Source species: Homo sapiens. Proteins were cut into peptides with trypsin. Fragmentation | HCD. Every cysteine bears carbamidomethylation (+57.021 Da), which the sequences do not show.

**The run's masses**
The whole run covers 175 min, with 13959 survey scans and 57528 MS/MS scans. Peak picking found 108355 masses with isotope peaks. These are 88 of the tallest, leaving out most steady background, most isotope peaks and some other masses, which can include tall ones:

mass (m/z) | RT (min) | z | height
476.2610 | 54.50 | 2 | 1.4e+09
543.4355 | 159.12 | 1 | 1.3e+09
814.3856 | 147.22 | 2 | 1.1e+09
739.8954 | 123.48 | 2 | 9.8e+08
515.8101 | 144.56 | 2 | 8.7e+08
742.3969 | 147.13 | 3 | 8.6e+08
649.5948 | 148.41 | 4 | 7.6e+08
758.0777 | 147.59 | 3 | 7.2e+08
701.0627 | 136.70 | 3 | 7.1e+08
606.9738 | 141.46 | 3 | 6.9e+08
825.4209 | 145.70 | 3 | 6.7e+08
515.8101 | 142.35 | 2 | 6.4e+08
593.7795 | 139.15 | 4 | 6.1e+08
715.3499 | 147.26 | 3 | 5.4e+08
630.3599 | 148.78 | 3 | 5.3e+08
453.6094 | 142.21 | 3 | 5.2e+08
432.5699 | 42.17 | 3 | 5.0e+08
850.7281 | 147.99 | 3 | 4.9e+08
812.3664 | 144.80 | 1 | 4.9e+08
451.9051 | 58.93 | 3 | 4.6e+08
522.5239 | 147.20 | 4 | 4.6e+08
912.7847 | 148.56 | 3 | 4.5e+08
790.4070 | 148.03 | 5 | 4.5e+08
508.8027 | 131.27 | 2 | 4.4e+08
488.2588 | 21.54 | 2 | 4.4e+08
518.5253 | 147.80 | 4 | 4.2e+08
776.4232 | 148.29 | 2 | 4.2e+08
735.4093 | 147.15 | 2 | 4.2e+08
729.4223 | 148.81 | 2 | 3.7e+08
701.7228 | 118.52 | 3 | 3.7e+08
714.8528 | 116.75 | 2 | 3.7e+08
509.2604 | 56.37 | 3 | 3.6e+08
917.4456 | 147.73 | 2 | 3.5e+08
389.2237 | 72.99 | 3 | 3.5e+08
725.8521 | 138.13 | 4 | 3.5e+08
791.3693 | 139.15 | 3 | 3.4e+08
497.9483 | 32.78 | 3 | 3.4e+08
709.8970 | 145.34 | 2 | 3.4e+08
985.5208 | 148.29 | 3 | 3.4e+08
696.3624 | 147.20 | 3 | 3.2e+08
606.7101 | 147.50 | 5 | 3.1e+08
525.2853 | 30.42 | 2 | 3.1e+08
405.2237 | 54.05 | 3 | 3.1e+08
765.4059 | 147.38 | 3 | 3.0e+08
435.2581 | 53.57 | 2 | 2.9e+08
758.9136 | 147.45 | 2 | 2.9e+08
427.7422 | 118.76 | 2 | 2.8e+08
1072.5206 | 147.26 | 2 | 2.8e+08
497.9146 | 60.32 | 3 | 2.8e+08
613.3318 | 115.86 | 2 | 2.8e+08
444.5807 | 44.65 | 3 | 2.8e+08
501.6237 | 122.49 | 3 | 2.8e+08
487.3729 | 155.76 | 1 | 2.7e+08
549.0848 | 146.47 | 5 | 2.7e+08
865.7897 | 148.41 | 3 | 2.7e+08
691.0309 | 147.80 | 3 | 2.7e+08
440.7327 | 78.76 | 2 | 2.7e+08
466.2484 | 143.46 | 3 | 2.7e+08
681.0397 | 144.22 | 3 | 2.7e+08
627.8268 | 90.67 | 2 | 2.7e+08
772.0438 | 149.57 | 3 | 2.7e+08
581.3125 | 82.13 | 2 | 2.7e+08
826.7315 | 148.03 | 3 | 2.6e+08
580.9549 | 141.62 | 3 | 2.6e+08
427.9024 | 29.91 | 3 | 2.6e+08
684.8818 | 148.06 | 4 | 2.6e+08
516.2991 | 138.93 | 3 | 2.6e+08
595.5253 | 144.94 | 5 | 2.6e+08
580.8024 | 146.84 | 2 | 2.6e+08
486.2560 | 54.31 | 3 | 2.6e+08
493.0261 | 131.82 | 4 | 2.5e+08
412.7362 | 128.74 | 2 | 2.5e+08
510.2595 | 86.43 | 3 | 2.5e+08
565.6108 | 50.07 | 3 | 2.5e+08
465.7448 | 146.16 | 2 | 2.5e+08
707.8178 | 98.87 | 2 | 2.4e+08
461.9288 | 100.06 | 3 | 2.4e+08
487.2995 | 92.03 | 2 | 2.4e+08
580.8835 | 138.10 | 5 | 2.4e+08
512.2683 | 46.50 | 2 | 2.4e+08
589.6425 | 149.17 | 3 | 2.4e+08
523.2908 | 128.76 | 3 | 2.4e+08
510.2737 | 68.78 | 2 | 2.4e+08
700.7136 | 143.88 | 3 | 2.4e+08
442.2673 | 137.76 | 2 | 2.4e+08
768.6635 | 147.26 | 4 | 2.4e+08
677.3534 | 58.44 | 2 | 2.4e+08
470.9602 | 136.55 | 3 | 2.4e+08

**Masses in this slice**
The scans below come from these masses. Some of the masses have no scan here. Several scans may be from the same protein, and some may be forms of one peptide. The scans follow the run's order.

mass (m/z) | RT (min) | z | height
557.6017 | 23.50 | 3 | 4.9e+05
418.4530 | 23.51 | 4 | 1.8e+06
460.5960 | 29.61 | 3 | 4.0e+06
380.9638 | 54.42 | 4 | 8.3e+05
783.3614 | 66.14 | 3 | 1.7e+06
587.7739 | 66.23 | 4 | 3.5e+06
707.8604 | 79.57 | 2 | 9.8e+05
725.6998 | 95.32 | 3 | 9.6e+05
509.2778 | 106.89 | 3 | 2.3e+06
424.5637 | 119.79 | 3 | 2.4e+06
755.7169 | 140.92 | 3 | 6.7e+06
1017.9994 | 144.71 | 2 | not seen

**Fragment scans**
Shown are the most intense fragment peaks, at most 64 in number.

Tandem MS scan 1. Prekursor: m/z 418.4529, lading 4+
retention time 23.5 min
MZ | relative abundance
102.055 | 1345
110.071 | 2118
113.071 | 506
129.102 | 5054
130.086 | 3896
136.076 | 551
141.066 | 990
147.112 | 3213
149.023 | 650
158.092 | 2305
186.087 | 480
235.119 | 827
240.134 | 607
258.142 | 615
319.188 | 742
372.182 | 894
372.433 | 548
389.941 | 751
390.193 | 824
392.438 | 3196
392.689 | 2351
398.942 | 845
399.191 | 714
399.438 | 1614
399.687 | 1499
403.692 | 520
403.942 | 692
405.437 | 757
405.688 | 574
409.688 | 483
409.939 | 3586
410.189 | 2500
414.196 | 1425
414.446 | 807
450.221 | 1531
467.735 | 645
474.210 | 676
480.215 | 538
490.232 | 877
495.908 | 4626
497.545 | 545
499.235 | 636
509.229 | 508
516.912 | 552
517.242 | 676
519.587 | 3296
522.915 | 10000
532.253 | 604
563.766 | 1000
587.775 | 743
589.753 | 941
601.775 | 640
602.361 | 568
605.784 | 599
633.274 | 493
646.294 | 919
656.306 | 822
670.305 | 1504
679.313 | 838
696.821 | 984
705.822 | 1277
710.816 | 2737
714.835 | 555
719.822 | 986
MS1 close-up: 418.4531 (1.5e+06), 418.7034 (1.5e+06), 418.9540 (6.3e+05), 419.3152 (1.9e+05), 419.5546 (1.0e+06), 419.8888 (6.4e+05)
Candidate sequences: {"NAHREEMERELEK": 0.99}
Protein: Myosin phosphatase Rho-interacting protein (MPRIP, Q6WCQ1)
Marked peaks: imm E = 102.055, imm H = 110.071, y1-H2O = 129.102, y1-NH3 = 130.086, y1 = 147.112, a2 = 158.092, b2 = 186.087, y2-H2O = 258.142, y11++++ = 372.182, y11++++ iso1 = 372.433, y12++++ = 389.941, y12++++ iso1 = 390.193, p-NH3++++ = 414.196, p-NH3++++ iso1 = 414.446, y10+++ = 450.221, y7++ = 467.735, y11+++ = 495.908, y12+++ = 519.587, y8++ = 532.253, y9-H2O++ = 587.775, b10-NH3++ = 633.274

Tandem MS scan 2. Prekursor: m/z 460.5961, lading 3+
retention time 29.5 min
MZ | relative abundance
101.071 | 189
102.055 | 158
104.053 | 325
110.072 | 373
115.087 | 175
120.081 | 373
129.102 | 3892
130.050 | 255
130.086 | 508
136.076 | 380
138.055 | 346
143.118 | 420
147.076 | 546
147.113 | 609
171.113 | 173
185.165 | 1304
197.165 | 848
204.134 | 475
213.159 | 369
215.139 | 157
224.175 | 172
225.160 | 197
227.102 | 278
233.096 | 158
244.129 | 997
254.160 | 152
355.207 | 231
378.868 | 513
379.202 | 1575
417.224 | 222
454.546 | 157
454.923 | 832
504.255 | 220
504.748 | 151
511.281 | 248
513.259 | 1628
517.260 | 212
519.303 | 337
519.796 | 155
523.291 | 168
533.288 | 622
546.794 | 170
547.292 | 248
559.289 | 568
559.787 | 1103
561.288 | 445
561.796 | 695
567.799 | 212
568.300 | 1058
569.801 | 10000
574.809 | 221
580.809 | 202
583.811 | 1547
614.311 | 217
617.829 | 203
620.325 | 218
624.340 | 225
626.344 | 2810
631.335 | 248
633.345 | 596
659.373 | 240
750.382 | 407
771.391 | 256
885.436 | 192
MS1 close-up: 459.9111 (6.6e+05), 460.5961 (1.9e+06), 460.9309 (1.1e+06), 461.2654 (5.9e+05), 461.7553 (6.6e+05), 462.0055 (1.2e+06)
Candidate sequences: unassigned

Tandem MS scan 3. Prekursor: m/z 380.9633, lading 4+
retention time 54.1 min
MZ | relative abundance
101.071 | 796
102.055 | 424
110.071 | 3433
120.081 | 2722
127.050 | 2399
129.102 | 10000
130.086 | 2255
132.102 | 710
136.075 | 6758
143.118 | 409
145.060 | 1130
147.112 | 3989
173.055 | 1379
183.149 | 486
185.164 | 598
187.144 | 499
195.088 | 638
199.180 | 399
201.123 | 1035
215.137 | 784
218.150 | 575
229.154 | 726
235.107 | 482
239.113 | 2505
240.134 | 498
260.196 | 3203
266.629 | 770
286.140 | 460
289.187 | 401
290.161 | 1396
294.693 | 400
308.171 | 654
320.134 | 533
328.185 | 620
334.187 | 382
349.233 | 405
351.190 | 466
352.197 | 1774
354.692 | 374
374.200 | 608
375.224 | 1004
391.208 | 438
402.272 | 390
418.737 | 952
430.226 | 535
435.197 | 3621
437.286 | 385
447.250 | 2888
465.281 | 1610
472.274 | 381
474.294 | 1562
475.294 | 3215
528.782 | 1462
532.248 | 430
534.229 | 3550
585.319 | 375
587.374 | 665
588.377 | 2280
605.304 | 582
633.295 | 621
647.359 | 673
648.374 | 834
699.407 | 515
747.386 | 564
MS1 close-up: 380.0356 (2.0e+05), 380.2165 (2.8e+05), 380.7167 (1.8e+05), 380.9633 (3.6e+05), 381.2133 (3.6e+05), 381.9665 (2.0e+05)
Candidate sequences: {"HTLLYGHRIGPEK": 0.99}
Protein: Galectin-8 (LGALS8, O00214)
Marked peaks: imm E = 102.055, imm H = 110.071, y1-H2O = 129.102, y1-NH3 = 130.086, imm Y = 136.075, y1 = 147.112, b2 = 239.113, b3-H2O = 334.187, internal GHR = 351.190, b3 = 352.197, y7++ = 418.737, y4 = 430.226, a4 = 437.286, y8++ = 447.250, b4 = 465.281, y9++ = 528.782, y10++ = 585.319, y6 = 699.407

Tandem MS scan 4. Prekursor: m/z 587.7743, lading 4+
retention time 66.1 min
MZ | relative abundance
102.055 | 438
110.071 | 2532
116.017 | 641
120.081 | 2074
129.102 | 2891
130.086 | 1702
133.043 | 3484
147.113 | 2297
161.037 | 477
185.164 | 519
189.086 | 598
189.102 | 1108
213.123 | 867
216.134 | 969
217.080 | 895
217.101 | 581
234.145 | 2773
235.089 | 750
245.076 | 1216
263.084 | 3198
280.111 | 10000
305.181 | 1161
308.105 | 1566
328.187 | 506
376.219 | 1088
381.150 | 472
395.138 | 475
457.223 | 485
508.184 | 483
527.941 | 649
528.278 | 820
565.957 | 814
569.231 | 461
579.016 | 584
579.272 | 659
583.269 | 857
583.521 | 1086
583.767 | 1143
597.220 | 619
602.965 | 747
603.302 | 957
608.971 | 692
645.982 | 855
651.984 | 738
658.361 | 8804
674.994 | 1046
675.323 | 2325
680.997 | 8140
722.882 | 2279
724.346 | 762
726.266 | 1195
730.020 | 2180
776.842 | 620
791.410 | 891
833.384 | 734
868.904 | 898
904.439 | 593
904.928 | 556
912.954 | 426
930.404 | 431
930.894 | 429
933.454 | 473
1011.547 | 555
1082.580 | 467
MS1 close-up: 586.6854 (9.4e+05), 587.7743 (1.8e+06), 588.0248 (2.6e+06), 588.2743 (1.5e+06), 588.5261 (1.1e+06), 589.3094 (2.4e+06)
Candidate sequences: {"CFSEENHEPLRTQCALAASK": 0.99}
Protein: Vacuolar protein sorting-associated protein 35 (VPS35, Q96QK1)
Marked peaks: imm E = 102.055, imm H = 110.071, imm F = 120.081, y1-H2O = 129.102, y1-NH3 = 130.086, a1 = 133.043, y1 = 147.113, internal SE-CO = 189.086, y2-H2O = 216.134, internal SE = 217.080, y2 = 234.145, a2 = 280.111, y3 = 305.181, b2 = 308.105, y4 = 376.219, internal ENH = 381.150, b3 = 395.138, b8-H2O++ = 508.184, y14+++ = 527.941, y14+++ iso1 = 528.278, y15+++ = 565.957, p-H2O++++ = 583.269, p-NH3++++ = 583.521, p-NH3++++ iso1 = 583.767, y16+++ = 608.971, y17+++ = 651.984, y12++ = 658.361, y18+++ = 680.997, y13++ = 722.882, y19+++ = 730.020, y14++ = 791.410, y16-NH3++ = 904.439, y16++ = 912.954

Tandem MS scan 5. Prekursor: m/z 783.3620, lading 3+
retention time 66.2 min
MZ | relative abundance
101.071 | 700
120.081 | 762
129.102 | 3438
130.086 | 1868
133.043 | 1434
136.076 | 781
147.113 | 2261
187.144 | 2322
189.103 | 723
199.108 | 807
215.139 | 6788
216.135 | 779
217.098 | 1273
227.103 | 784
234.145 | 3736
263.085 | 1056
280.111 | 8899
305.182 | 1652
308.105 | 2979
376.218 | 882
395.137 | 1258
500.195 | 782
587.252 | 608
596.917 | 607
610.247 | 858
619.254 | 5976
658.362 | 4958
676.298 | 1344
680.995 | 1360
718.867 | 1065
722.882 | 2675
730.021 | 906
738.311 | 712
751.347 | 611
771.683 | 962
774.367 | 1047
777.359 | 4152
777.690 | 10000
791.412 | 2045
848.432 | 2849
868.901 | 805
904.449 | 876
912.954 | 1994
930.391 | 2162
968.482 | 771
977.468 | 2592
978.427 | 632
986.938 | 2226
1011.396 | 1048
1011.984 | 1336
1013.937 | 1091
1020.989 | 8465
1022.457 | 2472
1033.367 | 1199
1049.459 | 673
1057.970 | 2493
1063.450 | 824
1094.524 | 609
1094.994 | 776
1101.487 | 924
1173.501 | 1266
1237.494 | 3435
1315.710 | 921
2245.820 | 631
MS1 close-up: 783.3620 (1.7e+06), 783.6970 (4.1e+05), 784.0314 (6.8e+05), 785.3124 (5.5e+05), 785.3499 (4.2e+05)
The same neutral mass as scan 4, in a different charge state and at about the same time. The peaks in common include scan 4's y3, y4, y12++, y13++, y14++, y16++, y18+++ and y19+++.
Candidate sequences: {"CFSEENHEPLRTQCALAASK": 0.99}
Protein: Vacuolar protein sorting-associated protein 35 (VPS35, Q96QK1)
Marked peaks: imm Q = 101.071, imm F = 120.081, y1-H2O = 129.102, y1-NH3 = 130.086, a1 = 133.043, y1 = 147.113, internal EP-CO = 199.108, y2-H2O = 216.135, internal EP = 227.103, y2 = 234.145, a2 = 280.111, y3 = 305.182, b2 = 308.105, y4 = 376.218, b3 = 395.137, y12++ = 658.362, y18+++ = 680.995, y13++ = 722.882, y19+++ = 730.021, p-H2O+++ = 777.359, p-NH3+++ = 777.690, y14++ = 791.412, y8 = 848.432, y16-NH3++ = 904.449, y16++ = 912.954, b15++ = 930.391, y17++ = 977.468, b16-NH3++ = 978.427, b16++ = 986.938, y18-H2O++ = 1011.984, b17-NH3++ = 1013.937, y18++ = 1020.989, b17++ = 1022.457, b8 = 1033.367, b18-NH3++ = 1049.459, b18++ = 1057.970, y19++ = 1094.524, b19++ = 1101.487, y12 = 1315.710

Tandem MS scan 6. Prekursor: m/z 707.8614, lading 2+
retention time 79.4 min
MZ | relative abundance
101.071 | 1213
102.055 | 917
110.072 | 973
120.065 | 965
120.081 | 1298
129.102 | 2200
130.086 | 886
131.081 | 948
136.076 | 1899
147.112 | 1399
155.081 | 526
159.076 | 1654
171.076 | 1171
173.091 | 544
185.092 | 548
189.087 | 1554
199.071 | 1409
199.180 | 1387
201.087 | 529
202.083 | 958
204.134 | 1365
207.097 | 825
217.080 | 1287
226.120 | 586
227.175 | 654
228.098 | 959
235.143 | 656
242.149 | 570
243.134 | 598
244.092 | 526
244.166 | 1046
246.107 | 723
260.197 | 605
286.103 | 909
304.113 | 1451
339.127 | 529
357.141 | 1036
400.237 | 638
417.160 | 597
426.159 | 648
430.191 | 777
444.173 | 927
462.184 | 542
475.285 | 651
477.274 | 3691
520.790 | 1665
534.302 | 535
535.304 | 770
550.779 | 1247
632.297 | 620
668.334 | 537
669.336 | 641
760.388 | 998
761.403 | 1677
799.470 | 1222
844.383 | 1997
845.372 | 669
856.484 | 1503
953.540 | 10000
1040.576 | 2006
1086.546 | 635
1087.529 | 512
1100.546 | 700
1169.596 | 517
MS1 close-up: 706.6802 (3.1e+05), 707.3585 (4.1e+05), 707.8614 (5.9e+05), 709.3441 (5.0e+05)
Candidate sequences: {"SASESPGPGGLASLGK": 0.99}
Protein: SH3 and multiple ankyrin repeat domains protein 1 (SHANK1, Q9Y566)
Marked peaks: imm E = 102.055, y1-H2O = 129.102, y1-NH3 = 130.086, a2 = 131.081, y1 = 147.112, internal PG = 155.081, b2 = 159.076, internal SP = 185.092, internal SE-CO = 189.087, internal SE-H2O = 199.071, y2 = 204.134, internal SE = 217.080, b3-H2O = 228.098, internal GLA = 242.149, b3 = 246.107, internal SES-H2O = 286.103, internal SES = 304.113, b4-H2O = 357.141, y9++ = 400.237, b5-H2O = 444.173, b5 = 462.184, y5 = 475.285, y11++ = 477.274, y12++ = 520.790, y9 = 799.470, y10 = 856.484, y11 = 953.540, y12 = 1040.576, y13 = 1169.596

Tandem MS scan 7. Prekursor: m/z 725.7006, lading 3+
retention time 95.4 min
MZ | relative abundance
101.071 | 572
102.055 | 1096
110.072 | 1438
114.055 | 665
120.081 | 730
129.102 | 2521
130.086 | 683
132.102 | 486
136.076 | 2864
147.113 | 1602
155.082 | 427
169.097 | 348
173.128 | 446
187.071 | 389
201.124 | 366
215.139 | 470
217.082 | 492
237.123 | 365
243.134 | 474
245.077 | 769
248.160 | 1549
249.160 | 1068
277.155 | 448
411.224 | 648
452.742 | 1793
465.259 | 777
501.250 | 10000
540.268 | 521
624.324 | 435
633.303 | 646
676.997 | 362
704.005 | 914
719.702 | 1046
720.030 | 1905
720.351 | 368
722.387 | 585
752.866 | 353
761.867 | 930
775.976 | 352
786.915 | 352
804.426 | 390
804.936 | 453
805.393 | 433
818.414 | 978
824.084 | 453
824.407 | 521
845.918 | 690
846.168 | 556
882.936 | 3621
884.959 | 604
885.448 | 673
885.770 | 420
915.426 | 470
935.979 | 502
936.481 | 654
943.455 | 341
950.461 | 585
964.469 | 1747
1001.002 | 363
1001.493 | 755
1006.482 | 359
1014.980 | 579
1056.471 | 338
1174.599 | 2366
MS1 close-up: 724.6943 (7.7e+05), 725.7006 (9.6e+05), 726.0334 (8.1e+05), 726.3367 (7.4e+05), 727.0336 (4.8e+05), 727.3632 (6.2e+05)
Candidate sequences: {"VGVRTRGCN[Deamidated]GLSYTLEYTK": 0.90}
Protein: Iron-sulfur cluster assembly 1 homolog, mitochondrial (ISCA1, Q9BUE6)
Marked peaks: imm E = 102.055, a2 = 129.102, y1-NH3 = 130.086, imm Y = 136.076, y1 = 147.113, internal LS-CO = 173.128, internal LS = 201.124, internal TL = 215.139, internal LE = 243.134, y2 = 248.160, y3 = 411.224, b9++ = 501.250, y4 = 540.268, p-H2O+++ = 719.702, p-NH3+++ = 720.030, b14-H2O++ = 752.866, b14++ = 761.867, b15++ = 818.414, b16++ = 882.936, b17++ = 964.469, y17-H2O++ = 1001.002, b9 = 1001.493, b18-NH3++ = 1006.482, y10 = 1174.599

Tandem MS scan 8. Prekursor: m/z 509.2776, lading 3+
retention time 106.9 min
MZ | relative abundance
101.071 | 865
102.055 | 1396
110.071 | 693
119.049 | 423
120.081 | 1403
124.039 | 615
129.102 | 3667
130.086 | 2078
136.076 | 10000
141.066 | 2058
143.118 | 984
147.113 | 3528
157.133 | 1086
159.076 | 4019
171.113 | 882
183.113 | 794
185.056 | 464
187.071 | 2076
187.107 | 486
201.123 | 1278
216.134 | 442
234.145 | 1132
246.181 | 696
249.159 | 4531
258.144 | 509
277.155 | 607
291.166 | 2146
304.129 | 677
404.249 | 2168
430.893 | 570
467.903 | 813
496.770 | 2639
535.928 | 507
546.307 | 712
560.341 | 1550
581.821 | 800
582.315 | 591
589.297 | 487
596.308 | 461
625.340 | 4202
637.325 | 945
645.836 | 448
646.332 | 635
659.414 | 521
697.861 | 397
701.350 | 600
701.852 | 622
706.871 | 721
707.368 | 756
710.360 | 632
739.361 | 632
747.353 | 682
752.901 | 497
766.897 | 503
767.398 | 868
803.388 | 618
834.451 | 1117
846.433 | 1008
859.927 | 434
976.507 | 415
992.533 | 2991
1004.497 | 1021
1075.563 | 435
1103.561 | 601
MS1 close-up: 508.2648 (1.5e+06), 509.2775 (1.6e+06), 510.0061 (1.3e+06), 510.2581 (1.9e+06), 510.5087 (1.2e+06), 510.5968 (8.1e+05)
Candidate sequences: {"LYSAVPGRSFMAVK": 0.99}
Protein: SH3 and multiple ankyrin repeat domains protein 1 (SHANK1, Q9Y566)
Marked peaks: imm F = 120.081, y1-H2O = 129.102, y1-NH3 = 130.086, imm Y = 136.076, internal SA-H2O = 141.066, internal AV-CO = 143.118, y1 = 147.113, internal SA = 159.076, internal AV = 171.113, y2 = 246.181, a2 = 249.159, internal SAV = 258.144, b2 = 277.155, y9++ = 496.770, y10++ = 546.307, y11++ = 581.821, b11-H2O++ = 596.308, y12++ = 625.340, y13-H2O++ = 697.861, y13++ = 706.871, y13++ iso1 = 707.368, y9 = 992.533

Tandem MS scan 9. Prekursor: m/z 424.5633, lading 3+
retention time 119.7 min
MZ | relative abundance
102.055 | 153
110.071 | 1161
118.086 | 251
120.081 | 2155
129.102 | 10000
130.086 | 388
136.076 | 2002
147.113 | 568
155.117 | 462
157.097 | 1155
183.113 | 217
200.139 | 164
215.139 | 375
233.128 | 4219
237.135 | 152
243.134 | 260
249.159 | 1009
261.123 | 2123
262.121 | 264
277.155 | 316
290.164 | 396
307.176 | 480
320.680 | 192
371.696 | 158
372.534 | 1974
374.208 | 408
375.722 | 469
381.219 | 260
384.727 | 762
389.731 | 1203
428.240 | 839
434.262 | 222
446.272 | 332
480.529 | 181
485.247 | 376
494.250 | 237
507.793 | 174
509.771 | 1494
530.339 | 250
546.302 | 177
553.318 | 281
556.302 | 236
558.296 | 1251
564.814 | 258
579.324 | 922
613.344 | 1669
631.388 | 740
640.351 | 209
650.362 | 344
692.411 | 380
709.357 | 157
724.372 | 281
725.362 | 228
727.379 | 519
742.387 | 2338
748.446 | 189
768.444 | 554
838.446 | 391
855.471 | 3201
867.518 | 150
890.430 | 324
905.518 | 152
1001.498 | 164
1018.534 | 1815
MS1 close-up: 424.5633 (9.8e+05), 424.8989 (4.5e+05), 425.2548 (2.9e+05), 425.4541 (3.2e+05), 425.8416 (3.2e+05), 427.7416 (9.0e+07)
Candidate sequences: {"GVPYLEFRYK": 0.99}
Protein: SH3 and multiple ankyrin repeat domains protein 1 (SHANK1, Q9Y566)
Marked peaks: imm E = 102.055, imm F = 120.081, a2 = 129.102, y1-NH3 = 130.086, imm Y = 136.076, y1 = 147.113, b2 = 157.097, internal LE-CO = 215.139, internal PY-CO = 233.128, internal LE = 243.134, internal YL-CO = 249.159, internal PY = 261.123, internal YL = 277.155, y4++ = 307.176, y5++ = 371.696, y8+++ = 372.534, internal PYL = 374.208, y6++ = 428.240, y7++ = 509.771, internal LEFR = 546.302, y8++ = 558.296, y4 = 613.344, y5-H2O = 724.372, y5-NH3 = 725.362, y5 = 742.387, y6-NH3 = 838.446, y6 = 855.471, y7-NH3 = 1001.498, y7 = 1018.534

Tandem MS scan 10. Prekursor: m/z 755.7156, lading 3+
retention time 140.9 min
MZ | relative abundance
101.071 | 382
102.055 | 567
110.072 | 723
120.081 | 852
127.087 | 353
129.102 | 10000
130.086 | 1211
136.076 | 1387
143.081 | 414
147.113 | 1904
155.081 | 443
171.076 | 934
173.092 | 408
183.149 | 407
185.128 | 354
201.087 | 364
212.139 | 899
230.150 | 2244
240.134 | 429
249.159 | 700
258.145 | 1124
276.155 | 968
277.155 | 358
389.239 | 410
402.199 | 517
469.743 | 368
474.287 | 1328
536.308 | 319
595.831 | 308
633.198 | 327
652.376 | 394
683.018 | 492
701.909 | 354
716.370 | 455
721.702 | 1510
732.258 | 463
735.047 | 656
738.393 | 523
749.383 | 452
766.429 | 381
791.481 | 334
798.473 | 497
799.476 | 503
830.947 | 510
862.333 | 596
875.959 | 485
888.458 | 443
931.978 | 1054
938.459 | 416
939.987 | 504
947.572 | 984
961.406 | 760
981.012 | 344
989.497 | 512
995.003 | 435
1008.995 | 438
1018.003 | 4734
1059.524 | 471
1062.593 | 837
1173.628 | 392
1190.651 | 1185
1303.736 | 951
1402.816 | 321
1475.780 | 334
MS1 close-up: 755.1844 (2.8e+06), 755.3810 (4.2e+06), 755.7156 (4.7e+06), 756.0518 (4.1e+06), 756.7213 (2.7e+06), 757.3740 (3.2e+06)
Candidate sequences: {"TKGDSDEEVIQDGVRVFIEK picked at isotope +1": 0.99}
Protein: Iron-sulfur cluster assembly 1 homolog, mitochondrial (ISCA1, Q9BUE6)
Marked peaks: imm Q = 101.071, imm E = 102.055, imm F = 120.081, y1-H2O = 129.102, y1-NH3 = 130.086, y1 = 147.113, b2-H2O = 212.139, b2 = 230.150, y2-H2O = 258.145, y2 = 276.155, y3 = 389.239, b4 = 402.199, y8++ = 474.287, y4 = 536.308, y10++ = 595.831, y11++ = 652.376, y12++ = 701.909, y19+++ = 721.702, p-H2O+++ = 749.383, y13++ = 766.429, y6 = 791.481, y14++ = 830.947, b8 = 862.333, y15++ = 888.458, y16++ = 931.978, b17++ = 938.459, y8 = 947.572, b9 = 961.406, y17++ = 989.497, b18++ = 995.003, y18-H2O++ = 1008.995, y18++ = 1018.003, b19++ = 1059.524, y9 = 1062.593, y10-NH3 = 1173.628, y10 = 1190.651, y11 = 1303.736, y12 = 1402.816

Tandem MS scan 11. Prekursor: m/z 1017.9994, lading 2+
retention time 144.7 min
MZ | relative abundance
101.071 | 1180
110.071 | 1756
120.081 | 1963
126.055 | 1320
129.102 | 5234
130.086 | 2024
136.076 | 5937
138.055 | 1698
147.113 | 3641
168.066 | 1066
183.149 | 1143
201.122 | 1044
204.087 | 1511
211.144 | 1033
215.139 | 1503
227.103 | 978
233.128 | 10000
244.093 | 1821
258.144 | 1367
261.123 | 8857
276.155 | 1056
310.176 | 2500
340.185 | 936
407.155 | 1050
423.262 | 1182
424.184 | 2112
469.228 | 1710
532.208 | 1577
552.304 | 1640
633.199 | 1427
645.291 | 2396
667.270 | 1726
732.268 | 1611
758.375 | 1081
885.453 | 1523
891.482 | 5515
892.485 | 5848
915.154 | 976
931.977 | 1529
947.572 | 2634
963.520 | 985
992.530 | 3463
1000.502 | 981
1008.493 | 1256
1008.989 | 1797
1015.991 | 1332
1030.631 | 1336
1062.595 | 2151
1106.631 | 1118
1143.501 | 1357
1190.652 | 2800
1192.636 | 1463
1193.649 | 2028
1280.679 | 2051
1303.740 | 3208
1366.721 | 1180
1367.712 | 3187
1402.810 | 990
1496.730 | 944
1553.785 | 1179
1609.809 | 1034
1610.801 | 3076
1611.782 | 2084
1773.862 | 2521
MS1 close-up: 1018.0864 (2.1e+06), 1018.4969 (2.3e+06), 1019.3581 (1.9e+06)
Candidate sequences: {"GDSDEEVIQDGVRVFIEK": 0.90}
Protein: Iron-sulfur cluster assembly 1 homolog, mitochondrial (ISCA1, Q9BUE6)
Marked peaks: imm Q = 101.071, imm F = 120.081, y1-H2O = 129.102, y1-NH3 = 130.086, y1 = 147.113, y2-H2O = 258.144, y2 = 276.155, b6 = 633.199, b7 = 732.268, y16++ = 931.977, y8 = 947.572, p-H2O++ = 1008.989, y9 = 1062.595, y10 = 1190.652, y11 = 1303.740, y12 = 1402.810

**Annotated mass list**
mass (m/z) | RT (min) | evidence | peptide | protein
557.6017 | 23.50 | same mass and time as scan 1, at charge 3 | NAHREEMERELEK | MPRIP
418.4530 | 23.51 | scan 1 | NAHREEMERELEK | MPRIP
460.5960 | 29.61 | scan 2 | no label | -
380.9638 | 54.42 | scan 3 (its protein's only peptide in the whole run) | HTLLYGHRIGPEK | LGALS8 (rests on one peptide)
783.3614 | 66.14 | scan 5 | CFSEENHEPLRTQCALAASK | VPS35
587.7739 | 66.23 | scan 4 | CFSEENHEPLRTQCALAASK | VPS35
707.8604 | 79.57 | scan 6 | SASESPGPGGLASLGK | SHANK1
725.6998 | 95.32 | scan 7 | VGVRTRGCN[Deamidated]GLSYTLEYTK | ISCA1
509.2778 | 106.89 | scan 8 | LYSAVPGRSFMAVK | SHANK1
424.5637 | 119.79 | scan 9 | GVPYLEFRYK | SHANK1
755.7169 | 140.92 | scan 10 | TKGDSDEEVIQDGVRVFIEK picked at isotope +1 | ISCA1
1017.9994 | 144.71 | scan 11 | GDSDEEVIQDGVRVFIEK | ISCA1

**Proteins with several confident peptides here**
- Scans 6, 8 and 9: 3 peptides of SH3 and multiple ankyrin repeat domains protein 1 (SHANK1, Q9Y566). These scans cover residues 148-157, 550-563 and 834-849 of its 2161 residues.
- Scans 7, 10 and 11: 3 peptides of Iron-sulfur cluster assembly 1 homolog, mitochondrial (ISCA1, Q9BUE6). These scans cover residues 50-88 of its 129 residues.